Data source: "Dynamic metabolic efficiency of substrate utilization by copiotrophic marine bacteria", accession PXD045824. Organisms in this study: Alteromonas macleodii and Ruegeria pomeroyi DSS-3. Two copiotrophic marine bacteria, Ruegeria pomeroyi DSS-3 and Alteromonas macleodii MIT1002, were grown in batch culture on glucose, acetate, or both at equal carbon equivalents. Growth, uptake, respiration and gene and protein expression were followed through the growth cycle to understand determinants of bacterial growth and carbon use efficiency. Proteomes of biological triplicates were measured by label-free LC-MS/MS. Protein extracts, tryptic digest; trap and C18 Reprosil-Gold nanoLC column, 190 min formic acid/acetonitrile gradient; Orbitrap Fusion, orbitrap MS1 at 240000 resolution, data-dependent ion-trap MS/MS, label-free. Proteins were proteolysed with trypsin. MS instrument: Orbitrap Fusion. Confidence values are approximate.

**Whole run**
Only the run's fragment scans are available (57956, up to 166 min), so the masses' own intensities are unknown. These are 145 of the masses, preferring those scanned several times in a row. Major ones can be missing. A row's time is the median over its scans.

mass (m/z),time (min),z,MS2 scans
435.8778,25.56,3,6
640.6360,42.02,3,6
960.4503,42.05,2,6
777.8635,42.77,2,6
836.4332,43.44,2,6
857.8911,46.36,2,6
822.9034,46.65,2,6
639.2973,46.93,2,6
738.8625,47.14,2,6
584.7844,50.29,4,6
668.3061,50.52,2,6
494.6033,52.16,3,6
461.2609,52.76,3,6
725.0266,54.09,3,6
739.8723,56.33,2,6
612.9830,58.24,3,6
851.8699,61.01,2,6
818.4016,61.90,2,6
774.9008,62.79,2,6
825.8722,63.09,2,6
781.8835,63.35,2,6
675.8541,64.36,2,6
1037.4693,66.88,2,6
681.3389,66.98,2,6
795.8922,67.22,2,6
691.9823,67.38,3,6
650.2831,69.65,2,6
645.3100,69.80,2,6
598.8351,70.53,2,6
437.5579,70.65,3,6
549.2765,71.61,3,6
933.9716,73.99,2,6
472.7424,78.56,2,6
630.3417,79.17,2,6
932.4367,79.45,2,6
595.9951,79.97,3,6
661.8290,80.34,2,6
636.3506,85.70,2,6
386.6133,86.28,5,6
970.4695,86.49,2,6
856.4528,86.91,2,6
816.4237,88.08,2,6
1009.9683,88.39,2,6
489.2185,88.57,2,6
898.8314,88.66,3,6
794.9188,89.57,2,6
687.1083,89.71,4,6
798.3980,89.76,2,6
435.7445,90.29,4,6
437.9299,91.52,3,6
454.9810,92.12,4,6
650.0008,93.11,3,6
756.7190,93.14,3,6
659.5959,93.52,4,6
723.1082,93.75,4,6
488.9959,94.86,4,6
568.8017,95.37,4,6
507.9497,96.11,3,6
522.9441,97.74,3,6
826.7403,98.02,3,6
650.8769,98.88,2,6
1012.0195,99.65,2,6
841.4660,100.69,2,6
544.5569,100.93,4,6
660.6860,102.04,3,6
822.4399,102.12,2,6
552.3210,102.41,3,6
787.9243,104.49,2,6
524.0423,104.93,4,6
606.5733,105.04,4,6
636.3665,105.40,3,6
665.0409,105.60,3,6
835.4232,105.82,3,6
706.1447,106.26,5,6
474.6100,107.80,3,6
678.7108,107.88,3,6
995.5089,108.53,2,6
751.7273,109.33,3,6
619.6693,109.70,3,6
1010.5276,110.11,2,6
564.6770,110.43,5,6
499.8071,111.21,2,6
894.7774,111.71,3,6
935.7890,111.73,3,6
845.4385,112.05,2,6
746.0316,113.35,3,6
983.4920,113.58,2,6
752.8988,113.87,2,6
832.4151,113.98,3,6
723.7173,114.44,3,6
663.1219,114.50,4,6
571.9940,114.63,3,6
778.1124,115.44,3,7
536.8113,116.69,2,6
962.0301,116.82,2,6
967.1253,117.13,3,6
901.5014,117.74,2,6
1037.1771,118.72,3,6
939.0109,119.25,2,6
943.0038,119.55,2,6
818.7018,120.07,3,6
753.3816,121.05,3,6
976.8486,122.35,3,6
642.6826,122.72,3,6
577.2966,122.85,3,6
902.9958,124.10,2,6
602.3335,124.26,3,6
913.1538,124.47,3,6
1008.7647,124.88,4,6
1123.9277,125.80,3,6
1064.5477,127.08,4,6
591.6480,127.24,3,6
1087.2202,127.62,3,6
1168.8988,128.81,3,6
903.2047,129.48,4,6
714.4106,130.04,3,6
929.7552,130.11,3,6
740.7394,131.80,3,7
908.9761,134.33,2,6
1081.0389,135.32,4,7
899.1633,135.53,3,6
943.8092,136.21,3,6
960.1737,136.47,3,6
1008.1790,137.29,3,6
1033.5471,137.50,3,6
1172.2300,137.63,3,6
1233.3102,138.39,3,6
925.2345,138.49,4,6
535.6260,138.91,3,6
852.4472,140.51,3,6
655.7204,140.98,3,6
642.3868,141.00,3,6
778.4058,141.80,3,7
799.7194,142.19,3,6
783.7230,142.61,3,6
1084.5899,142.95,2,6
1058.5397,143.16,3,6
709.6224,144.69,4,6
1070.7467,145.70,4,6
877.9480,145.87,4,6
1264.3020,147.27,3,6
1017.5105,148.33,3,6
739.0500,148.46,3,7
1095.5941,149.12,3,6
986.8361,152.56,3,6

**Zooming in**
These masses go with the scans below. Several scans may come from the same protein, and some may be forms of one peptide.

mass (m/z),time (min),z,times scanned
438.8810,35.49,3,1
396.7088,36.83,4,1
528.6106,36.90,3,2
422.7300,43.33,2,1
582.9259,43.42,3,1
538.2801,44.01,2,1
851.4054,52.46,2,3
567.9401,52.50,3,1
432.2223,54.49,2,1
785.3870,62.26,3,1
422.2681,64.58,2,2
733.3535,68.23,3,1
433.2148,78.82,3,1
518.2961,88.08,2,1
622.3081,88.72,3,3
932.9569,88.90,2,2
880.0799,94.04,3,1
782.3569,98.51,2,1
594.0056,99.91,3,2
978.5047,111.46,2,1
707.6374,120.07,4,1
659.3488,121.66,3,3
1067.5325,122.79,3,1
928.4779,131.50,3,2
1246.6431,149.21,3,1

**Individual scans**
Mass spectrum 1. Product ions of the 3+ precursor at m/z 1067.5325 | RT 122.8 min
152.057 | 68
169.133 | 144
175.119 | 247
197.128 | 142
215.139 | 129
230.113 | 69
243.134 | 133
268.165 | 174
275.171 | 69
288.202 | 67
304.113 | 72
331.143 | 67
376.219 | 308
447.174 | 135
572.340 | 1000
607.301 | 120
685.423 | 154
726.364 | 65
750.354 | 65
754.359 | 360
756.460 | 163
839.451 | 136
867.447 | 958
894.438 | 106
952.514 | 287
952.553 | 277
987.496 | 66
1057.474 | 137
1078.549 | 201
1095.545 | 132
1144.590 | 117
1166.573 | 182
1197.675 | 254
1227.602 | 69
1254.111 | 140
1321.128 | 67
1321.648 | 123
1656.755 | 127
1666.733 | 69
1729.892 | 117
Peak assignments: nothing assigned
Best hit: not identified

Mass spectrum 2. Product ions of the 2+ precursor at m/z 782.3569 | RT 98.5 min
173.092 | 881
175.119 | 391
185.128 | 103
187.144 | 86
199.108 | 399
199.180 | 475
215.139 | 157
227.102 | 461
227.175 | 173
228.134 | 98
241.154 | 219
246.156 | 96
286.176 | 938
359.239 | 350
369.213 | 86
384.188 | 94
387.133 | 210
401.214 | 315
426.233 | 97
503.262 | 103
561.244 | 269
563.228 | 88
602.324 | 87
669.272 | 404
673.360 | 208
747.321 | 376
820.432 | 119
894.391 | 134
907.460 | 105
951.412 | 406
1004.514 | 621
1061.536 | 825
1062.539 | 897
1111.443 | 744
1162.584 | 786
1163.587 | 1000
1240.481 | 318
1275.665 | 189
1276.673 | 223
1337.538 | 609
Peak assignments: 175.119 [y1 +R]; 401.214 [y3 +PE]; 561.244 [y4 +C[Carbamidomethyl]]; 747.321 [y5 +W]; 894.391 [y6 +F]; 951.412 [y7 +G]; 1111.443 [y8 +C[Carbamidomethyl]]; 1240.481 [y9 +E]; 1337.538 [y10 +P]; 669.272 [y10^2]; 227.175 [b2 +IL]; 384.188 [y3-NH3]; 199.180 [a2]; 387.133 [PEC[Carbamidomethyl] internal]
Best hit: ILPEC[Carbamidomethyl]GFWC[Carbamidomethyl]PER
Estimated confidence: 0.99
Protein: CobN (SPO2863, Q5LPI5)
Apparently also in the isolation window: TALLTGPSFAQDIAR (2+, m/z 780.92): 173.092 [b2]; 246.156 [y2]; 286.176 [b3]; 359.239 [y3]; 602.324 [y5]; 673.360 [y6]; 820.432 [y7]; 907.460 [y8]; 1004.514 [y9]; 1061.536 [y10]; 1162.584 [y11]; 1275.665 [y12]

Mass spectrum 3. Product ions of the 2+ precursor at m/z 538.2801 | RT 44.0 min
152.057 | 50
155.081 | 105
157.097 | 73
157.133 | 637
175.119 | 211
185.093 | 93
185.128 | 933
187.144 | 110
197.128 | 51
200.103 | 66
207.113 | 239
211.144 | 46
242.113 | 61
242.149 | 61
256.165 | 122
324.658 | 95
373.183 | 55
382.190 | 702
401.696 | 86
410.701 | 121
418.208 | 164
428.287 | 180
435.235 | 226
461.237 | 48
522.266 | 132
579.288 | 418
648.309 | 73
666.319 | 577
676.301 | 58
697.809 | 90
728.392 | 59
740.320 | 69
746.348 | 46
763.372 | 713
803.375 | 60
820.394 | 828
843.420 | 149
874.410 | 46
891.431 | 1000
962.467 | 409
Peak assignments: 175.119 [y1 +R]; 435.235 [y3 +PY]; 522.266 [y4 +S]; 579.288 [y5 +G]; 666.319 [y6 +S]; 763.372 [y7 +P]; 382.190 [y7^2]; 820.394 [y8 +G]; 410.701 [y8^2]; 891.431 [y9 +A]; 962.467 [y10 +A]; 185.128 [b2 +IA]; 256.165 [b3 +A]; 418.208 [y3-NH3]; 648.309 [y6-H2O]; 324.658 [y6-H2O^2]; 746.348 [y7-NH3]; 373.183 [y7-H2O^2]; 803.375 [y8-NH3]; 401.696 [y8-H2O^2]; 874.410 [y9-NH3]; 157.133 [a2]; 155.081 [GP internal]; 157.097 [PS-CO internal]; 185.093 [PS internal]; 200.103 [AAG internal]; 242.113 [GPS internal]
Best hit: IAAGPSGSPYR
Estimated confidence: 0.99
Protein: CobN (SPO2863, Q5LPI5)

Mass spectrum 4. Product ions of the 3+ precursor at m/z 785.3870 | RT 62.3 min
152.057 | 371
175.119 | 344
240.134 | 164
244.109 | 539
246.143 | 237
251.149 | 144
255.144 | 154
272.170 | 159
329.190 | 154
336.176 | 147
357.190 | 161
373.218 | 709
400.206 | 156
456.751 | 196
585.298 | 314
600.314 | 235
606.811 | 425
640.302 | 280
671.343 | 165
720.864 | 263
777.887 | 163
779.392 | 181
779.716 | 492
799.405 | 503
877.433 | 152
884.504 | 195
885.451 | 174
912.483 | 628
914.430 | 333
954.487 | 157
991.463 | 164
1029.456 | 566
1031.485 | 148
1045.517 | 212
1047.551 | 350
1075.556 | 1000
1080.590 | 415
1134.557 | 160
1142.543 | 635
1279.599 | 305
Peak assignments: 175.119 [y1 +R]; 272.170 [y2 +P]; 373.218 [y3 +T]; 585.298 [y5 +PD]; 914.430 [y8 +NTN]; 1029.456 [y9 +D]; 1142.543 [y10 +L]; 1279.599 [y11 +H]; 640.302 [y11^2]; 600.314 [b6]; 671.343 [b7 +A]; 336.176 [b7^2]; 799.405 [b8 +Q]; 400.206 [b8^2]; 912.483 [b9 +L]; 456.751 [b9^2]; 1075.556 [b10 +Y]; 606.811 [b11^2 +H]; 720.864 [b13^2 +LD]; 777.887 [b14^2 +N]; 991.463 [b18^2]; 255.144 [y2-NH3]; 1047.551 [a10]; 779.392 [p-H2O^3]; 779.716 [p-NH3^3]; 251.149 [HL internal]
Best hit: RVTGGEAQLYHLDNTNPDTPR
Estimated confidence: 0.99
Protein: CobN (SPO2863, Q5LPI5)

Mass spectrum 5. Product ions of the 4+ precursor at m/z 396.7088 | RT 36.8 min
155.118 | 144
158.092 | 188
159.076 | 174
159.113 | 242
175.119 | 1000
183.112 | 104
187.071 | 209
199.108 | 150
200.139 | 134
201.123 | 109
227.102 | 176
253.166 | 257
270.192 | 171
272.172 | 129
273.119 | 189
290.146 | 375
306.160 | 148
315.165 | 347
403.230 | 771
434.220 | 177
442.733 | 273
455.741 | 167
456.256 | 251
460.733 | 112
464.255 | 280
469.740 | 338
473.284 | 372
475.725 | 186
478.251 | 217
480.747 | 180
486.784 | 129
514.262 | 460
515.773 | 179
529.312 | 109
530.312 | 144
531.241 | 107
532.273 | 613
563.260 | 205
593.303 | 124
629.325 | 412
Peak assignments: 175.119 [y1 +R]; 290.146 [y2 +D]; 403.230 [y3 +I]; 532.273 [y4 +E]; 629.325 [y5 +P]; 315.165 [y5^2]; 270.192 [b2 +LR]; 456.256 [b4 +EG]; 442.733 [b8^2]; 478.251 [b9^2 +A]; 158.092 [y1-NH3]; 273.119 [y2-NH3]; 514.262 [y4-H2O]; 306.160 [y5-H2O^2]; 253.166 [b2-NH3]; 434.220 [b8-NH3^2]; 469.740 [b9-NH3^2]; 159.076 [EG-CO internal]; 187.071 [EG internal]; 199.108 [PE-CO internal]; 227.102 [PE internal]
Best hit: LREGKGENAPEIDR
Estimated confidence: 0.99
Protein: Restriction endonuclease BglII (SPO0928, Q5LUX4)

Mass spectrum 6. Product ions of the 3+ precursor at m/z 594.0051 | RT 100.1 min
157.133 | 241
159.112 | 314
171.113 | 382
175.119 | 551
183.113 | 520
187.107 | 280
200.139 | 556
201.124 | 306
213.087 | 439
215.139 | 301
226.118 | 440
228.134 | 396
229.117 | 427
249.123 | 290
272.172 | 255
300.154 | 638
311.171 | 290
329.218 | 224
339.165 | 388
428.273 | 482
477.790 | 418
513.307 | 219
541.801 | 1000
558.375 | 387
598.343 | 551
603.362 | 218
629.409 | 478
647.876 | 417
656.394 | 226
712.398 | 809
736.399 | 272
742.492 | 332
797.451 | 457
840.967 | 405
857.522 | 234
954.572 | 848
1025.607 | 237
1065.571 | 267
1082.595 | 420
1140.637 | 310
Peak assignments: 175.119 [y1 +R]; 272.172 [y2 +P]; 428.273 [y3 +R]; 1082.595 [y9]; 541.801 [y9^2]; 598.343 [y10^2 +L]; 647.876 [y11^2 +V]; 712.398 [y12^2 +E]; 797.451 [y14^2 +GI]; 840.967 [y15^2 +S]; 187.107 [b2 +VS]; 1065.571 [y9-NH3]; 226.118 [b3-H2O]; 159.112 [a2]; 171.113 [GI internal]; 201.124 [EV-CO internal]; 215.139 [IT internal]; 229.117 [EV internal]; 300.154 [GIE internal]
Best hit: VSGIEVLPITDLDRPR
Estimated confidence: 0.99
Protein: CobN (SPO2863, Q5LPI5)
Apparently also in the isolation window: QVGAVALDAPDLAAALRK (3+, m/z 593.68): 228.134 [b2]; 558.375 [y5]; 629.409 [y6]; 742.492 [y7]; 857.522 [y8]; 954.572 [y9]; 1025.607 [y10]; 1140.637 [y11]

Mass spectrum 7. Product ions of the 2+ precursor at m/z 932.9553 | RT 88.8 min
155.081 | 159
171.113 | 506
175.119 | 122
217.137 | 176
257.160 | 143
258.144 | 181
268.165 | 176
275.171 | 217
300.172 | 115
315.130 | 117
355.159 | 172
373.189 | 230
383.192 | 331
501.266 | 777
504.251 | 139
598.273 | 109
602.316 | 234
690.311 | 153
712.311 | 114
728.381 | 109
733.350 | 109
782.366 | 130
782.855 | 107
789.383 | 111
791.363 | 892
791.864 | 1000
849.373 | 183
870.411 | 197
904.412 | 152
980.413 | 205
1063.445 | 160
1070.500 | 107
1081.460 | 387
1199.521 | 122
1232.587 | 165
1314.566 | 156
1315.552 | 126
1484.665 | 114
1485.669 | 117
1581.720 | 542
Peak assignments: 275.171 [y2 +QK]; 501.266 [y4 +PE]; 602.316 [y5 +T]; 733.350 [y6 +M]; 870.411 [y7 +H]; 1070.500 [y9 +AE]; 1314.566 [y11 +DE]; 1484.665 [y13 +GL]; 1581.720 [y14 +P]; 791.363 [y14^2]; 171.113 [b2 +VA]; 257.160 [y2-H2O]; 258.144 [y2-NH3]; 782.366 [y14-H2O^2]; 782.855 [y14-NH3^2]; 155.081 [PG internal]; 268.165 [IPG internal]; 355.159 [PEQ internal]; 383.192 [PGLD internal]; 791.864 [y14^2 13C]; 1485.669 [y13 13C]
Best hit: VAIPGLDEAEHMTPEQK
Estimated confidence: 0.99
Protein: Mechanosensitive ion channel family protein (SPO1871, Q5LS97)

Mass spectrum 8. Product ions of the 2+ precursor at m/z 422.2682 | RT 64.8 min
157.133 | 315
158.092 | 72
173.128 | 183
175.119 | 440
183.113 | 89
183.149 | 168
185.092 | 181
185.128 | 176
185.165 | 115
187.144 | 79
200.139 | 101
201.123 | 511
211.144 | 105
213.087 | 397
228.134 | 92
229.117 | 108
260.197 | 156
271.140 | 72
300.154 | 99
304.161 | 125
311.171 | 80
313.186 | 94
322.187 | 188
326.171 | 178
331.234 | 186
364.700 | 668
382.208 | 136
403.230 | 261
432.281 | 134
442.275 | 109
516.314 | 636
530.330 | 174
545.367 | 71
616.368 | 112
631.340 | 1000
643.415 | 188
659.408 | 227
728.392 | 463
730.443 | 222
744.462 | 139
Peak assignments: 260.197 [y2 +LK]; 331.234 [y3 +A]; 432.281 [y4 +T]; 545.367 [y5 +L]; 659.408 [y6 +N]; 730.443 [y7 +A]; 185.128 [b2 +LA]; 157.133 [a2]
Best hit: LANLTALK
Estimated confidence: 0.95
Protein: CobN (SPO2863, Q5LPI5)
Apparently also in the isolation window: LPDLVER (2+, m/z 421.24): 175.119 [y1]; 211.144 [b2]; 304.161 [y2]; 326.171 [b3]; 403.230 [y3]; 516.314 [y4]; 631.340 [y5]; 728.392 [y6]

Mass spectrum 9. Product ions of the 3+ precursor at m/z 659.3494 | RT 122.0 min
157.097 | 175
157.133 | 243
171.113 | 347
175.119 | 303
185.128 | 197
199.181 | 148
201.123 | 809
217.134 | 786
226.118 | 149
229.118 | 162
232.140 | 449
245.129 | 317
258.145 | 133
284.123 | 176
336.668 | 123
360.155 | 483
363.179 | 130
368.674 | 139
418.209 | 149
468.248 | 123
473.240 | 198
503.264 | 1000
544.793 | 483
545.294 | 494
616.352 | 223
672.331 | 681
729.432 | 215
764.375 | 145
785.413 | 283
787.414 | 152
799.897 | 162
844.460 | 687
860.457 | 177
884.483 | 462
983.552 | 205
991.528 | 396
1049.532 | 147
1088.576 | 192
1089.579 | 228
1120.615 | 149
Peak assignments: 175.119 [y1 +R]; 232.140 [y2 +G]; 672.331 [y6]; 336.668 [y6^2]; 785.413 [y7 +L]; 884.483 [y8 +V]; 983.552 [y9 +V]; 1120.615 [y10 +H]; 171.113 [b2 +GL]; 258.145 [b3 +S]; 284.123 [PAD internal]; 468.248 [PADLA internal]
Best hit: GLSPADLAMHVVLPEVDGR
Estimated confidence: 0.99
Protein: CobN (SPO2863, Q5LPI5)
Apparently also in the isolation window: DIPFDLLPAGMK (2+, m/z 658.85): 229.118 [b2]; 473.240 [b4]; 503.264 [y5]; 616.352 [y6]; 729.432 [y7]; 844.460 [y8]; 991.528 [y9]; 1088.576 [y10]

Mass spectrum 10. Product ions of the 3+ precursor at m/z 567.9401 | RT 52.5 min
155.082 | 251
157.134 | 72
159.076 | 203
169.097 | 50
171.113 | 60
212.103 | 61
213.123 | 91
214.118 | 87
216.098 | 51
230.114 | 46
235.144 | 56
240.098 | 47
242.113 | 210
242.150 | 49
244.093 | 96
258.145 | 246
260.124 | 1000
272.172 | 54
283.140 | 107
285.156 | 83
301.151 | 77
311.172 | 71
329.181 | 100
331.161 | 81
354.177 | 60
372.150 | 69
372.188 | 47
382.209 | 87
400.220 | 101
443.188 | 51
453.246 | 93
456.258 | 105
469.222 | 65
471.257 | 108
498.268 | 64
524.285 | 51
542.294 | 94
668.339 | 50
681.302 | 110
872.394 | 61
Peak assignments: 260.124 [y3 +PGS]; 331.161 [y4 +A]; 159.076 [b2 +SA]; 258.145 [b3 +V]; 329.181 [b4 +A]; 400.220 [b5 +A]; 471.257 [b6 +A]; 542.294 [b7 +A]; 242.113 [y3-H2O]; 311.172 [b4-H2O]; 382.209 [b5-H2O]; 453.246 [b6-H2O]; 524.285 [b7-H2O]; 155.082 [PG internal]; 169.097 [AP internal]; 171.113 [AV internal]; 212.103 [QT-H2O internal]; 214.118 [AAA internal]; 216.098 [SQ internal]; 230.114 [QT internal]; 242.150 [AVA internal]; 244.093 [NE internal]; 283.140 [QTA-H2O internal]; 285.156 [AAAA internal]; 301.151 [QTA internal]; 354.177 [QAPG internal]; 372.150 [NEQ internal]; 443.188 [ANEQ internal]
Best hit: SAVAAAAASQTANEQAPGS
Estimated confidence: 0.90
Protein: Mechanosensitive ion channel family protein (SPO1871, Q5LS97)
Apparently also in the isolation window: ARLDPDMYR (2+, m/z 568.78): 456.258 [b4]; 469.222 [y3]; 668.339 [b6]; 681.302 [y5]

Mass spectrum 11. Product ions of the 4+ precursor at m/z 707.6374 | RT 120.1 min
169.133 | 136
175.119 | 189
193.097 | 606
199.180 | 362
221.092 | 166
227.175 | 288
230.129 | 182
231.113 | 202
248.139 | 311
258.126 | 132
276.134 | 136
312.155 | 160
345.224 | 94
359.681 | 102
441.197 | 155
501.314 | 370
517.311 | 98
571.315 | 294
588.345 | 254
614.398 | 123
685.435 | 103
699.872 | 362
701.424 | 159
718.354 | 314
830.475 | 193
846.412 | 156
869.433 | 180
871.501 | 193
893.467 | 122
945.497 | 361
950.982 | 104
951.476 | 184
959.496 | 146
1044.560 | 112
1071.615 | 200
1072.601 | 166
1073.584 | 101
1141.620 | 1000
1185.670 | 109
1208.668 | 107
Peak assignments: nothing assigned
Best hit: unidentified

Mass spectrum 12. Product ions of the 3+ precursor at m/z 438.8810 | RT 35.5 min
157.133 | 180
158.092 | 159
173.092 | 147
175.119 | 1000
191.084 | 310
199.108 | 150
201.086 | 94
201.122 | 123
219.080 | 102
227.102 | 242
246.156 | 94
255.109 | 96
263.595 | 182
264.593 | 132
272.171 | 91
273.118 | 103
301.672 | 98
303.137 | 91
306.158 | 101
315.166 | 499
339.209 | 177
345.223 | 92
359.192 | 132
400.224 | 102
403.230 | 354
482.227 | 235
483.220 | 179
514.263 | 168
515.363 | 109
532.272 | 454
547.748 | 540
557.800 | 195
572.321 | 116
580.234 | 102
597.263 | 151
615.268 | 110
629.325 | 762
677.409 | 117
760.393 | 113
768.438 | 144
Against scan 5, this peptide measures about 269.18 Da lighter. The peaks in common include that scan's y1, y3, y4 and y5.
Peak assignments: 175.119 [y1 +R]; 403.230 [y3 +ID]; 532.272 [y4 +E]; 629.325 [y5 +P]; 315.166 [b3 +EGK]; 615.268 [b6 +GEN]; 158.092 [y1-NH3]; 273.118 [y2-NH3]; 514.263 [y4-H2O]; 306.158 [y5-H2O^2]; 483.220 [b5-H2O]; 597.263 [b6-H2O]; 199.108 [PE-CO internal]; 227.102 [PE internal]
Best hit: EGKGENAPEIDR
Estimated confidence: 0.99
Protein: Restriction endonuclease BglII (SPO0928, Q5LUX4)

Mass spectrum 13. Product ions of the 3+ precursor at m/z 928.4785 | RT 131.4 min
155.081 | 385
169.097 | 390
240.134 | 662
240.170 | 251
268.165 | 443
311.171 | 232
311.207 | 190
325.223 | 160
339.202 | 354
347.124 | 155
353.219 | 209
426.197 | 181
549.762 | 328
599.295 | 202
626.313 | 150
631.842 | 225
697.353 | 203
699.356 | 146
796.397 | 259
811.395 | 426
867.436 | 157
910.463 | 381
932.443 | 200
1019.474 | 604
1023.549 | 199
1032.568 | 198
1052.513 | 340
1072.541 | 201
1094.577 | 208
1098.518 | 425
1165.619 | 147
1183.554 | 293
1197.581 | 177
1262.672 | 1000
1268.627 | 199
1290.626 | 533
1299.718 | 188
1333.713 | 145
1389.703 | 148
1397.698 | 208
Peak assignments: 626.313 [y6]; 697.353 [y7 +A]; 811.395 [y8 +N]; 910.463 [y9 +V]; 1023.549 [y10 +I]; 1094.577 [y11 +A]; 1165.619 [y12 +A]; 1262.672 [y13 +P]; 631.842 [y13^2]; 1333.713 [y14 +A]; 169.097 [b2 +AP]; 240.134 [b3 +A]; 311.171 [b4 +A]; 796.397 [b8]; 867.436 [b9 +A]; 1052.513 [b11 +GQ]; 1183.554 [b12 +M]; 155.081 [PG internal]; 268.165 [PGL internal]; 339.202 [PGLA internal]; 353.219 [LAPA internal]; 426.197 [PAAAD internal]
Best hit: APAAADWIAGQMPGLAPAAIVNATSFSGK
Estimated confidence: 0.99
Protein: CobN (SPO2863, Q5LPI5)
Apparently also in the isolation window: AASRPVNDSAEVAQVGTISANGESEIGR (3+, m/z 929.12): 932.443 [y9]; 1019.474 [y10]; 1098.518 [b11]; 1197.581 [b12]; 1268.627 [b13]; 1290.626 [y13]; 1389.703 [y14]

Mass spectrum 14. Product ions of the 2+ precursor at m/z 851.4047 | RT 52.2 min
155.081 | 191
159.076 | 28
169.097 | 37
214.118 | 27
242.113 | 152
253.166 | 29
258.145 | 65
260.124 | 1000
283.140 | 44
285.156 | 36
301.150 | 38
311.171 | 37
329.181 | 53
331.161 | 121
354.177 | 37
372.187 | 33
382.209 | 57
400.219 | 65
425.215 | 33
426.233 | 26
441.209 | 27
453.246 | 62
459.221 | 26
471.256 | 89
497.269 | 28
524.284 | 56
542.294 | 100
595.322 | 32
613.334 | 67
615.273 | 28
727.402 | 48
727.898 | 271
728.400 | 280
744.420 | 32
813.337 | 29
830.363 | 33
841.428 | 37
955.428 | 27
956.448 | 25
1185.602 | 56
Same neutral mass as scan 10, at another charge and at about the same time. Recurring here: that scan's b2, b3, b4, b5, b6, b7, y3 and y4.
Peak assignments: 260.124 [y3 +PGS]; 331.161 [y4 +A]; 459.221 [y5 +Q]; 159.076 [b2 +SA]; 258.145 [b3 +V]; 329.181 [b4 +A]; 400.219 [b5 +A]; 471.256 [b6 +A]; 542.294 [b7 +A]; 613.334 [b8 +A]; 242.113 [y3-H2O]; 441.209 [y5-H2O]; 311.171 [b4-H2O]; 382.209 [b5-H2O]; 453.246 [b6-H2O]; 524.284 [b7-H2O]; 595.322 [b8-H2O]; 155.081 [PG internal]; 169.097 [AP internal]; 214.118 [AAA internal]; 283.140 [QTA-H2O internal]; 285.156 [AAAA internal]; 301.150 [QTA internal]; 354.177 [QAPG internal]
Best hit: SAVAAAAASQTANEQAPGS
Estimated confidence: 0.99
Protein: Mechanosensitive ion channel family protein (SPO1871, Q5LS97)

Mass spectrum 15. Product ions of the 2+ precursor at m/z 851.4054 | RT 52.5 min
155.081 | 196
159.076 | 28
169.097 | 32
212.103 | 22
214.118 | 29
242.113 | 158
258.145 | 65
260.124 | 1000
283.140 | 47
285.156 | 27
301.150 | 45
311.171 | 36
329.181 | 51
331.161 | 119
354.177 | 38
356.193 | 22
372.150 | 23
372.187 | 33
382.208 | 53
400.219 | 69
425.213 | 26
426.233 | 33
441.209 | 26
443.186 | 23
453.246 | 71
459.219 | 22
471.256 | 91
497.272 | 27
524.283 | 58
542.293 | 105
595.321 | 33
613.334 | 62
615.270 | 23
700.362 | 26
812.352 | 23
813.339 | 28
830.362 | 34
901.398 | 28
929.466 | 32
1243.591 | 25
Same precursor as scan 14 and at about the same time. Shared peaks include scan 14's b4, b5, b6, b7, b8, y3, y4 and y5.
Peak assignments: 260.124 [y3 +PGS]; 331.161 [y4 +A]; 459.219 [y5 +Q]; 159.076 [b2 +SA]; 258.145 [b3 +V]; 329.181 [b4 +A]; 400.219 [b5 +A]; 471.256 [b6 +A]; 542.293 [b7 +A]; 613.334 [b8 +A]; 700.362 [b9 +S]; 929.466 [b11 +QT]; 1243.591 [b14 +ANE]; 242.113 [y3-H2O]; 441.209 [y5-H2O]; 311.171 [b4-H2O]; 382.208 [b5-H2O]; 453.246 [b6-H2O]; 524.283 [b7-H2O]; 595.321 [b8-H2O]; 155.081 [PG internal]; 169.097 [AP internal]; 214.118 [AAA internal]; 283.140 [QTA-H2O internal]; 285.156 [AAAA internal]; 301.150 [QTA internal]; 354.177 [QAPG internal]; 372.150 [NEQ internal]; 443.186 [ANEQ internal]
Best hit: SAVAAAAASQTANEQAPGS
Estimated confidence: 0.99
Protein: Mechanosensitive ion channel family protein (SPO1871, Q5LS97)

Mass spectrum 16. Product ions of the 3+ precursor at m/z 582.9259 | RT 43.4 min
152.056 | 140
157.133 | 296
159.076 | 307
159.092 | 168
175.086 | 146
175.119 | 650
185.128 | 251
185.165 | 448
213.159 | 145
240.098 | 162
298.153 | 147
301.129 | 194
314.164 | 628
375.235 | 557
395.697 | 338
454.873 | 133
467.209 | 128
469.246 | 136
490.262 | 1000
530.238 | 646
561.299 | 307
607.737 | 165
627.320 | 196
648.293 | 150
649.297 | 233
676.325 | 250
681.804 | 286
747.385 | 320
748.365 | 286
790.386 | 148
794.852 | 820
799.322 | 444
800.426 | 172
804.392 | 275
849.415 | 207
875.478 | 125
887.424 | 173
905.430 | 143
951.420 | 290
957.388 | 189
Peak assignments: 175.119 [y1 +R]; 375.235 [y3 +LS]; 490.262 [y4 +D]; 627.320 [y5 +H]; 314.164 [y5^2]; 790.386 [y6 +Y]; 395.697 [y6^2]; 681.804 [y11^2]; 794.852 [y13^2 +PE]; 530.238 [y13^3]; 159.076 [b2 +GT]; 957.388 [b9]; 301.129 [YH internal]
Best hit: GTPEARDDDYHDLSR
Estimated confidence: 0.99
Protein: CobN (SPO2863, Q5LPI5)

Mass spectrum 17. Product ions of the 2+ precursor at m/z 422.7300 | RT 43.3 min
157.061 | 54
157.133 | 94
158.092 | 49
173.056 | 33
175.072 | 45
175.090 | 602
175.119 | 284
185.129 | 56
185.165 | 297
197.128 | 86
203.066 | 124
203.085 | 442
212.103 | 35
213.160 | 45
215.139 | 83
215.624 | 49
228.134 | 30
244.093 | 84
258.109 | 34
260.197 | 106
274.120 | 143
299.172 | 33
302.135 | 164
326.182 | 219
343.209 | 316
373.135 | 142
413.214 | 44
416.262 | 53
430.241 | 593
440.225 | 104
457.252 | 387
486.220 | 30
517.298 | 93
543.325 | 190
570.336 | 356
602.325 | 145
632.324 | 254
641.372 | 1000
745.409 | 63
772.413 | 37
Peak assignments: 175.119 [y1 +R]; 343.209 [y3 +PA]; 457.252 [y4 +N]; 570.336 [y5 +L]; 641.372 [y6 +A]; 772.413 [y7 +M]; 203.085 [b2 +AM]; 274.120 [b3 +A]; 158.092 [y1-NH3]; 326.182 [y3-NH3]; 440.225 [y4-NH3]; 175.090 [a2]; 157.133 [AL-CO internal]; 185.129 [AL internal]; 212.103 [NP internal]; 228.134 [LN internal]; 299.172 [ALN internal]
Best hit: AMALNPAR at M+1
Estimated confidence: 0.90
Other possibilities: SDVLPTGR (prob. 0.05)
The fragments do not clearly separate these candidates.
Protein: Dihydroorotase, multifunctional complex type (SPO0284, Q5LX78)

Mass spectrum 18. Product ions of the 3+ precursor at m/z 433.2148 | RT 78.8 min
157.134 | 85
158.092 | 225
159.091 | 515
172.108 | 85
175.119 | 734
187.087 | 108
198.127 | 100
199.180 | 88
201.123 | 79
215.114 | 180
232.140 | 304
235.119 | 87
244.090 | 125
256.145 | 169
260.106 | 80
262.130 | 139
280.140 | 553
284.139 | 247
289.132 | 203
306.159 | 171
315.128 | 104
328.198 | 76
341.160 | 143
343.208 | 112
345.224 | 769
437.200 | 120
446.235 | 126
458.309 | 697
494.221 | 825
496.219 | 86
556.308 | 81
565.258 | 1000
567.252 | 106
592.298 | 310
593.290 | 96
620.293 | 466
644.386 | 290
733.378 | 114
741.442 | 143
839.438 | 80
Peak assignments: 175.119 [y1 +R]; 306.159 [y2 +M]; 437.200 [y3 +M]; 494.221 [y4 +G]; 565.258 [y5 +A]; 280.140 [b3 +AAH]; 620.293 [b6 +PGW]; 733.378 [b7 +I]; 158.092 [y1-NH3]; 289.132 [y2-NH3]; 262.130 [b3-H2O]; 592.298 [a6]; 235.119 [HP internal]; 260.106 [AGM internal]; 341.160 [PGW internal]; 159.091 [imm(W)]
Best hit: AAHPGWIAGMMR
Estimated confidence: 0.99
Protein: CobN (SPO2863, Q5LPI5)
Apparently also in the isolation window: LKDQAPWIIGR (3+, m/z 432.92): 232.140 [y2]; 345.224 [y3]; 458.309 [y4]; 556.308 [b5]; 644.386 [y5]; 741.442 [y6]; 839.438 [b7]

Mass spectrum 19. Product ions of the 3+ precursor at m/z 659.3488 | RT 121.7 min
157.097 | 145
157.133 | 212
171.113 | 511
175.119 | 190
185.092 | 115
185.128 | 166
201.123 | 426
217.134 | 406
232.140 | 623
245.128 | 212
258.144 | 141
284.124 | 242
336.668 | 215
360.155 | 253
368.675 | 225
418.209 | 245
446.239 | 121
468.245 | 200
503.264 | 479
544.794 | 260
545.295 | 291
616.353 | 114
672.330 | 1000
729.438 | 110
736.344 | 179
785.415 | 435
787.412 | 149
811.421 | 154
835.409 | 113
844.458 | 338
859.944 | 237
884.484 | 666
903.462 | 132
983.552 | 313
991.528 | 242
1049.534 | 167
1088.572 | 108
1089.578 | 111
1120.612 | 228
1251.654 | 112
Same precursor as scan 9 and at about the same time. Recurring here: that scan's y1, y2, y6, y6^2, y7, y8, y9 and y10.
Peak assignments: 175.119 [y1 +R]; 232.140 [y2 +G]; 446.239 [y4 +VD]; 672.330 [y6 +PE]; 336.668 [y6^2]; 785.415 [y7 +L]; 884.484 [y8 +V]; 983.552 [y9 +V]; 1120.612 [y10 +H]; 1251.654 [y11 +M]; 811.421 [y15^2]; 859.944 [y16^2 +P]; 903.462 [y17^2 +S]; 171.113 [b2 +GL]; 258.144 [b3 +S]; 157.097 [SP-CO internal]; 157.133 [LA-CO internal]; 185.092 [SP internal]; 185.128 [LA internal]; 201.123 [LS internal]; 284.124 [PAD internal]; 468.245 [PADLA internal]
Best hit: GLSPADLAMHVVLPEVDGR
Estimated confidence: 0.99
Protein: CobN (SPO2863, Q5LPI5)

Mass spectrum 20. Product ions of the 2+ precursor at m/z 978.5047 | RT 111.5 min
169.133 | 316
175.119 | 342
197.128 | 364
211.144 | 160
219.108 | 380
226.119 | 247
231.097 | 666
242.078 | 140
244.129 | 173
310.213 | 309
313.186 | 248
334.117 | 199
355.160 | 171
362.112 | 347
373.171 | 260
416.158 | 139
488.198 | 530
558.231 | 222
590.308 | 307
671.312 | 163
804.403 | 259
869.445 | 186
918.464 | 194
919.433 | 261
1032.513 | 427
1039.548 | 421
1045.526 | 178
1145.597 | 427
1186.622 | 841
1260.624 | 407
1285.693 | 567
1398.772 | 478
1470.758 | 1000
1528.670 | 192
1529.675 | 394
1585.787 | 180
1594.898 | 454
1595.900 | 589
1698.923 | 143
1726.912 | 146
Peak assignments: 231.097 [y2 +PD]; 869.445 [y8]; 1039.548 [y10 +GI]; 1186.622 [y11 +F]; 1285.693 [y12 +V]; 1398.772 [y13 +L]; 1594.898 [y15 +PV]; 362.112 [b4]; 558.231 [b6 +PV]; 671.312 [b7 +L]; 334.117 [a4]; 310.213 [PVL internal]; 1595.900 [y15 13C]
Best hit: SGGC[Carbamidomethyl]PVLVFGIRPGNITPD
Estimated confidence: 0.90
Protein: Restriction endonuclease BglII (SPO0928, Q5LUX4)
Apparently also in the isolation window: DKEDPIDILDVDNMAVR (2+, m/z 979.48): 175.119 [y1]; 244.129 [b2]; 373.171 [b3]; 488.198 [b4]; 590.308 [y5]; 804.403 [y7]; 919.433 [y8]; 1032.513 [y9]; 1145.597 [y10]; 1260.624 [y11]; 1470.758 [y13]; 1585.787 [y14]

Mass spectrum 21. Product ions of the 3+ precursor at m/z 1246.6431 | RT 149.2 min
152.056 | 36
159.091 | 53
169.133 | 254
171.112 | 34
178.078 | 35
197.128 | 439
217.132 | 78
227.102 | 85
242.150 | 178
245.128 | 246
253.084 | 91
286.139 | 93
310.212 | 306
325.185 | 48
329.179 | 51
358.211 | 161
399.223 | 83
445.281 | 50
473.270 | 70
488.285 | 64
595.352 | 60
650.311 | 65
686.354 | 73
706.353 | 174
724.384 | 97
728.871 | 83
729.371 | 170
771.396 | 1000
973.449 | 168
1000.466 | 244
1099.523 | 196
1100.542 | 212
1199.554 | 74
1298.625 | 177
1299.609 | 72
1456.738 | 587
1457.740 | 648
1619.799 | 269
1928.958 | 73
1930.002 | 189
Peak assignments: 488.285 [y5]; 771.396 [y8 +PGE]; 1000.466 [y10 +ND]; 1099.523 [y11 +V]; 1456.738 [y14 +PFI]; 728.871 [y14^2]; 1619.799 [y15 +Y]; 171.112 [b2 +AV]; 242.150 [b3 +A]; 973.449 [b9]; 1199.554 [b11 +PE]; 1298.625 [b12 +V]; 329.179 [y3-NH3]; 169.133 [PV-CO internal]; 197.128 [PV internal]; 217.132 [PF-CO internal]; 227.102 [PE internal]; 245.128 [PF internal]; 286.139 [IGD internal]; 310.212 [LPV internal]; 358.211 [PFI internal]; 399.223 [LIGD internal]; 473.270 [PVIY internal]; 159.091 [imm(W)]; 1457.740 [y14 13C]
Best hit: AVALSGQC[Carbamidomethyl]WPEVLIGDLPVIYPFIVNDPGEAAQAK
Estimated confidence: 0.90
Protein: CobN (SPO2863, Q5LPI5)

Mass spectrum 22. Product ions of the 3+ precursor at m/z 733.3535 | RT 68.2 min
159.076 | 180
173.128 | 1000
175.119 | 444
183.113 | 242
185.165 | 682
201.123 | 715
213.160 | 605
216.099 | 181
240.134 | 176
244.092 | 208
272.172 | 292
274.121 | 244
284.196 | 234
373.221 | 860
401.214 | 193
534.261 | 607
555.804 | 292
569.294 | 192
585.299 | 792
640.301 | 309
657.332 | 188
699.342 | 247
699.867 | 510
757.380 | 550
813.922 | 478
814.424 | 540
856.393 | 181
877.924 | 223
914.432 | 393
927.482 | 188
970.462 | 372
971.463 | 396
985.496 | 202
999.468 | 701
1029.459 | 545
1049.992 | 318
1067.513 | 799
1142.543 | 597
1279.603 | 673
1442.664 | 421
Relative to scan 4, the neutral mass is about 156.10 Da lighter. Recurring here: scan 4's y2, y3, y5, y8, y9, y10, y11 and y11^2.
Peak assignments: 175.119 [y1 +R]; 272.172 [y2 +P]; 373.221 [y3 +T]; 585.299 [y5 +PD]; 699.342 [y6 +N]; 914.432 [y8 +NT]; 1029.459 [y9 +D]; 1142.543 [y10 +L]; 1279.603 [y11 +H]; 640.301 [y11^2]; 1442.664 [y12 +Y]; 877.924 [y15^2 +AQL]; 999.468 [y18^2 +GGE]; 1049.992 [y19^2 +T]; 201.123 [b2 +VT]; 183.113 [b2-H2O]; 240.134 [b3-H2O]; 173.128 [a2]; 159.076 [TG internal]; 216.099 [NT internal]; 244.092 [GGE internal]
Best hit: VTGGEAQLYHLDNTNPDTPR
Estimated confidence: 0.99
Protein: CobN (SPO2863, Q5LPI5)

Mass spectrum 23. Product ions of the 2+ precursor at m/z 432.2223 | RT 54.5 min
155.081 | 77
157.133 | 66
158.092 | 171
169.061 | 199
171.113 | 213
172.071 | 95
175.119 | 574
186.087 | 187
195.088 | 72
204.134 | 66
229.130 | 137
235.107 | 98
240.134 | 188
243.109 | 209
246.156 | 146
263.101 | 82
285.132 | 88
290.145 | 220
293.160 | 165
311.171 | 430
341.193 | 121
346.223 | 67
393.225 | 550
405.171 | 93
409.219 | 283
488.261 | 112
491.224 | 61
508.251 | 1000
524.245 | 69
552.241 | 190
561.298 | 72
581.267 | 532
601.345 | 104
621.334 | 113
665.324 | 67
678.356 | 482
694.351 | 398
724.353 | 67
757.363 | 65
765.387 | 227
Peak assignments: 175.119 [y1 +R]; 246.156 [y2 +A]; 393.225 [y3 +F]; 508.251 [y4 +D]; 621.334 [y5 +I]; 311.171 [y5^2]; 678.356 [y6 +G]; 186.087 [b2 +AN]; 243.109 [b3 +G]; 229.130 [y2-NH3]; 491.224 [y4-NH3]; 169.061 [b2-NH3]; 158.092 [a2]; 172.071 [NG internal]; 235.107 [DF-CO internal]; 263.101 [DF internal]
Best hit: ANGIDFAR
Estimated confidence: 0.99
Protein: Mechanosensitive ion channel family protein (SPO1871, Q5LS97)
Apparently also in the isolation window: VAIGDYAR (2+, m/z 432.73): 171.113 [b2]; 409.219 [y3]; 524.245 [y4]; 581.267 [y5]; 694.351 [y6]; 765.387 [y7]

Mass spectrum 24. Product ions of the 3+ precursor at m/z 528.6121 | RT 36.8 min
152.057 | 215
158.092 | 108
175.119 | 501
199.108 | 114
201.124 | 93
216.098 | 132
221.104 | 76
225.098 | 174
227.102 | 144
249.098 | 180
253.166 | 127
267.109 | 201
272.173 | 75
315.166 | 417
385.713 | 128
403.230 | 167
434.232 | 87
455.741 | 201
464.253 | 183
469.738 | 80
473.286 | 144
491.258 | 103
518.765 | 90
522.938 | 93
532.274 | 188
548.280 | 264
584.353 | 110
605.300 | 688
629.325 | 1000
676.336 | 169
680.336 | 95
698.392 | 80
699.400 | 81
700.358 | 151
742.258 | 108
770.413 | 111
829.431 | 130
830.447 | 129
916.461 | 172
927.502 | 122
The same neutral mass as scan 5, in a different charge state and at about the same time. Shared peaks include scan 5's y1, y3, y4, y5 and y5^2.
Peak assignments: 175.119 [y1 +R]; 403.230 [y3 +ID]; 532.274 [y4 +E]; 629.325 [y5 +P]; 315.166 [y5^2]; 700.358 [y6 +A]; 584.353 [b5]; 770.413 [b7 +GE]; 385.713 [b7^2]; 158.092 [y1-NH3]; 253.166 [b2-NH3]; 469.738 [b9-NH3^2]; 522.938 [p-NH3^3]; 199.108 [PE-CO internal]; 227.102 [PE internal]
Best hit: LREGKGENAPEIDR
Estimated confidence: 0.90
Protein: Restriction endonuclease BglII (SPO0928, Q5LUX4)
Apparently also in the isolation window: EHVTVNAGTAGGGGTTR (3+, m/z 528.93): 267.109 [b2]; 491.258 [y5]; 548.280 [y6]; 605.300 [y7]; 676.336 [y8]; 680.336 [b6]

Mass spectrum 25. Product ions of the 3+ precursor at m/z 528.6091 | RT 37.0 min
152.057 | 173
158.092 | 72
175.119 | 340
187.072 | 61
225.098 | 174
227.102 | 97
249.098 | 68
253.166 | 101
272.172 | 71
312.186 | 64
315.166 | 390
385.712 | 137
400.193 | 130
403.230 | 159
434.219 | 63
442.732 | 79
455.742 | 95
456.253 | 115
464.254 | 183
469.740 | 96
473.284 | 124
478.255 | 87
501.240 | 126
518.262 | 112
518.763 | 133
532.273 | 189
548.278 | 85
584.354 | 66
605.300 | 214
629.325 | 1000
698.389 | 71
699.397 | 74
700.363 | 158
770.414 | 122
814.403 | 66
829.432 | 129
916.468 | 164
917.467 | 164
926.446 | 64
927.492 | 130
The same neutral mass as scan 5, at another charge and at about the same time. Shared peaks include that scan's b4, b8^2, b9^2, y1, y3, y4, y5 and y5^2.
Peak assignments: 175.119 [y1 +R]; 403.230 [y3 +ID]; 532.273 [y4 +E]; 629.325 [y5 +P]; 315.166 [y5^2]; 700.363 [y6 +A]; 814.403 [y7 +N]; 456.253 [b4]; 584.354 [b5 +K]; 770.414 [b7 +GE]; 385.712 [b7^2]; 442.732 [b8^2 +N]; 478.255 [b9^2 +A]; 158.092 [y1-NH3]; 253.166 [b2-NH3]; 312.186 [b6-H2O^2]; 434.219 [b8-NH3^2]; 469.740 [b9-NH3^2]; 518.262 [b10-NH3^2]; 187.072 [EG internal]; 227.102 [PE internal]; 518.763 [b10-NH3^2 13C]
Best hit: LREGKGENAPEIDR
Estimated confidence: 0.99
Protein: Restriction endonuclease BglII (SPO0928, Q5LUX4)

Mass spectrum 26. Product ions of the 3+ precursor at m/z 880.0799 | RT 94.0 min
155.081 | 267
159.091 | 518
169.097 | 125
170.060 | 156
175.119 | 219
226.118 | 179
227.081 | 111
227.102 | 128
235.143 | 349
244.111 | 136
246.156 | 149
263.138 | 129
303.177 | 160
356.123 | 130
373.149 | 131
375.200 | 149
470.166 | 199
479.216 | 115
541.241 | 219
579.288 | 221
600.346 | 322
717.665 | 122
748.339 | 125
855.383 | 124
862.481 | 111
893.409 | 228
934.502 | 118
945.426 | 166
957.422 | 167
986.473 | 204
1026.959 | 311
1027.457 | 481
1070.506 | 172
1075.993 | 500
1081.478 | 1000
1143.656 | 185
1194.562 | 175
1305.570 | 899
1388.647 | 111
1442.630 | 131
Peak assignments: 175.119 [y1 +R]; 246.156 [y2 +A]; 375.200 [y3 +E]; 855.383 [y7]; 1081.478 [y9 +PE]; 541.241 [y9^2]; 1194.562 [y10 +L]; 1388.647 [y12 +GH]; 1027.457 [y19^2]; 1075.993 [y20^2 +P]; 263.138 [b2 +VY]; 235.143 [a2]; 226.118 [GPA internal]
Best hit: VYGPAPGSYGLGMGHLPETYTDEAR
Estimated confidence: 0.90
Protein: CobN (SPO2863, Q5LPI5)
Apparently also in the isolation window: WGENVYATQFHPEADAQDFEQR (3+, m/z 880.06): 303.177 [y2]; 373.149 [b3]; 579.288 [y4]; 893.409 [y7]; 1305.570 [y11]; 1442.630 [y12]

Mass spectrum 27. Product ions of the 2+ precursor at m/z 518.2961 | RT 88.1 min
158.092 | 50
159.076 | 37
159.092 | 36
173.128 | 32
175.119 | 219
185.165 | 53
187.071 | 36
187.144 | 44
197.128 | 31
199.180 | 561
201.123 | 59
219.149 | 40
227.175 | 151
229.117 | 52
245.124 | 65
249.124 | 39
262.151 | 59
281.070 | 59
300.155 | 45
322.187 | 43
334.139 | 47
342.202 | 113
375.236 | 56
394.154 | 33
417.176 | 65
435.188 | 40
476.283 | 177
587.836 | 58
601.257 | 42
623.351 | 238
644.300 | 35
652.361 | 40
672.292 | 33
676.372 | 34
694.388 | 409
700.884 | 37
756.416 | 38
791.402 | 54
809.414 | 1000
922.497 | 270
Peak assignments: 175.119 [y1 +R]; 262.151 [y2 +S]; 375.236 [y3 +I]; 476.283 [y4 +T]; 623.351 [y5 +F]; 694.388 [y6 +A]; 809.414 [y7 +D]; 922.497 [y8 +L]; 227.175 [b2 +IL]; 342.202 [b3 +D]; 158.092 [y1-NH3]; 245.124 [y2-NH3]; 676.372 [y6-H2O]; 791.402 [y7-H2O]; 199.180 [a2]; 159.076 [DA-CO internal]; 173.128 [IS-CO internal]; 187.071 [DA internal]; 201.123 [IS internal]; 229.117 [LD internal]; 249.124 [FT internal]; 300.155 [LDA internal]; 334.139 [DAF internal]; 435.188 [DAFT internal]
Best hit: ILDAFTISR
Estimated confidence: 0.99
Protein: Restriction endonuclease BglII (SPO0928, Q5LUX4)

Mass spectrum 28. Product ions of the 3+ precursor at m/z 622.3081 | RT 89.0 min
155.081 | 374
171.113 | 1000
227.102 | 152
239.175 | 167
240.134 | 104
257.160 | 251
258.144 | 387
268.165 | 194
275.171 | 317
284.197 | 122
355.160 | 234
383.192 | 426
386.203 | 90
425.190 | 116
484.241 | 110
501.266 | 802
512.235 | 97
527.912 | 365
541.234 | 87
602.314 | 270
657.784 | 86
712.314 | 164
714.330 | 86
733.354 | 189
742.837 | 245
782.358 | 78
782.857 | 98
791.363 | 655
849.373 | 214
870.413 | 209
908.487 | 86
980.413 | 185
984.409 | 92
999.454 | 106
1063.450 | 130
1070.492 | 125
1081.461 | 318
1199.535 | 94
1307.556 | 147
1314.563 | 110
The same neutral mass as scan 7, at another charge and at about the same time. Shared peaks include scan 7's y2, y4, y5, y6, y7, y9, y11 and y14^2.
Peak assignments: 275.171 [y2 +QK]; 501.266 [y4 +PE]; 602.314 [y5 +T]; 733.354 [y6 +M]; 870.413 [y7 +H]; 999.454 [y8 +E]; 1070.492 [y9 +A]; 1199.535 [y10 +E]; 1314.563 [y11 +D]; 657.784 [y11^2]; 714.330 [y12^2 +L]; 742.837 [y13^2 +G]; 791.363 [y14^2 +P]; 527.912 [y14^3]; 171.113 [b2 +VA]; 284.197 [b3 +I]; 257.160 [y2-H2O]; 258.144 [y2-NH3]; 386.203 [y3-H2O]; 484.241 [y4-NH3]; 782.358 [y14-H2O^2]; 782.857 [y14-NH3^2]; 155.081 [PG internal]; 227.102 [PE internal]; 268.165 [IPG internal]; 355.160 [PEQ internal]; 383.192 [PGLD internal]; 512.235 [PGLDE internal]
Best hit: VAIPGLDEAEHMTPEQK
Estimated confidence: 0.99
Protein: Mechanosensitive ion channel family protein (SPO1871, Q5LS97)

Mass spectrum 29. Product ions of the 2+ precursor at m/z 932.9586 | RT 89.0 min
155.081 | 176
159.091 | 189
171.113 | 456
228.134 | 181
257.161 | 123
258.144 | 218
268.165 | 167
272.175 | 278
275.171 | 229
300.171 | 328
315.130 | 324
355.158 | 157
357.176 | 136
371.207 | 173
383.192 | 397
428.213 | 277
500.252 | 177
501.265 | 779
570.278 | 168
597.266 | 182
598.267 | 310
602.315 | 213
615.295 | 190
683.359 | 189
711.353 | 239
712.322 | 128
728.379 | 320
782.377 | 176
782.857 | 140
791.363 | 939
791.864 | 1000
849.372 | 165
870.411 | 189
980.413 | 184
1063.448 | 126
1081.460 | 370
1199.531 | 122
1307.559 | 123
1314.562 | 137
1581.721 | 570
The same neutral mass as scan 28, in a different charge state and at about the same time. Shared peaks include that scan's b2, y2, y4, y5, y7, y10, y11 and y14^2.
Peak assignments: 275.171 [y2 +QK]; 501.265 [y4 +PE]; 602.315 [y5 +T]; 870.411 [y7 +HM]; 1199.531 [y10 +EAE]; 1314.562 [y11 +D]; 1581.721 [y14 +PGL]; 791.363 [y14^2]; 171.113 [b2 +VA]; 257.161 [y2-H2O]; 258.144 [y2-NH3]; 782.857 [y14-NH3^2]; 268.165 [IPG internal]; 355.158 [PEQ internal]; 383.192 [PGLD internal]; 791.864 [y14^2 13C]
Best hit: VAIPGLDEAEHMTPEQK
Estimated confidence: 0.99
Protein: Mechanosensitive ion channel family protein (SPO1871, Q5LS97)

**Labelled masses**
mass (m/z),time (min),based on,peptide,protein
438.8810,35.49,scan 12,EGKGENAPEIDR,Restriction endonuclease BglII (Q5LUX4)
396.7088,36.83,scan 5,LREGKGENAPEIDR,Restriction endonuclease BglII (Q5LUX4)
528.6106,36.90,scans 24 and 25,LREGKGENAPEIDR,Restriction endonuclease BglII (Q5LUX4)
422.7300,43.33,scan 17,AMALNPAR at M+1,"Dihydroorotase, multifunctional complex type (Q5LX78)"
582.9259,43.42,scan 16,GTPEARDDDYHDLSR,CobN (Q5LPI5)
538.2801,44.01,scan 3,IAAGPSGSPYR,CobN (Q5LPI5)
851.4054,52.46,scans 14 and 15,SAVAAAAASQTANEQAPGS,Mechanosensitive ion channel family protein (Q5LS97)
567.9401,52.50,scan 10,SAVAAAAASQTANEQAPGS,Mechanosensitive ion channel family protein (Q5LS97)
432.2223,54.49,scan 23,ANGIDFAR,Mechanosensitive ion channel family protein (Q5LS97)
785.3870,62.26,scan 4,RVTGGEAQLYHLDNTNPDTPR,CobN (Q5LPI5)
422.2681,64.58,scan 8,LANLTALK,CobN (Q5LPI5)
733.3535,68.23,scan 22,VTGGEAQLYHLDNTNPDTPR,CobN (Q5LPI5)
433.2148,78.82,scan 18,AAHPGWIAGMMR,CobN (Q5LPI5)
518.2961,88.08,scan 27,ILDAFTISR,Restriction endonuclease BglII (Q5LUX4)
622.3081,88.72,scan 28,VAIPGLDEAEHMTPEQK,Mechanosensitive ion channel family protein (Q5LS97)
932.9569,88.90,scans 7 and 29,VAIPGLDEAEHMTPEQK,Mechanosensitive ion channel family protein (Q5LS97)
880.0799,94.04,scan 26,VYGPAPGSYGLGMGHLPETYTDEAR,CobN (Q5LPI5)
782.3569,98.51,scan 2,ILPEC[Carbamidomethyl]GFWC[Carbamidomethyl]PER,CobN (Q5LPI5)
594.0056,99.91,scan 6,VSGIEVLPITDLDRPR,CobN (Q5LPI5)
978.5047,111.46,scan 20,SGGC[Carbamidomethyl]PVLVFGIRPGNITPD,Restriction endonuclease BglII (Q5LUX4)
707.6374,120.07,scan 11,no label,-
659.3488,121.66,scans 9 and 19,GLSPADLAMHVVLPEVDGR,CobN (Q5LPI5)
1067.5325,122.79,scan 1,no label,-
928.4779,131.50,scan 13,APAAADWIAGQMPGLAPAAIVNATSFSGK,CobN (Q5LPI5)
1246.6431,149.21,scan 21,AVALSGQC[Carbamidomethyl]WPEVLIGDLPVIYPFIVNDPGEAAQAK,CobN (Q5LPI5)

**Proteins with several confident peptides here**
- Scans 2, 3, 4, 6, 8, 9, 13, 16, 18, 19, 21, 22 and 26: 12 peptides of CobN (SPO2863, Q5LPI5). These scans cover residues 59-66, 176-187, 244-272, 306-324, 493-507, 545-579, 710-720, 808-823, 873-897, 963-983 and 999-1010 of its 1097 residues.
- Scans 5, 12, 20, 24, 25 and 27: 4 peptides of Restriction endonuclease BglII (SPO0928, Q5LUX4). These scans cover residues 54-62, 102-115 and 219-237 of its 237 residues.
- Scans 7, 10, 14, 15, 23, 28 and 29: 3 peptides of Mechanosensitive ion channel family protein (SPO1871, Q5LS97). These scans cover residues 710-717 and 722-757 of its 757 residues.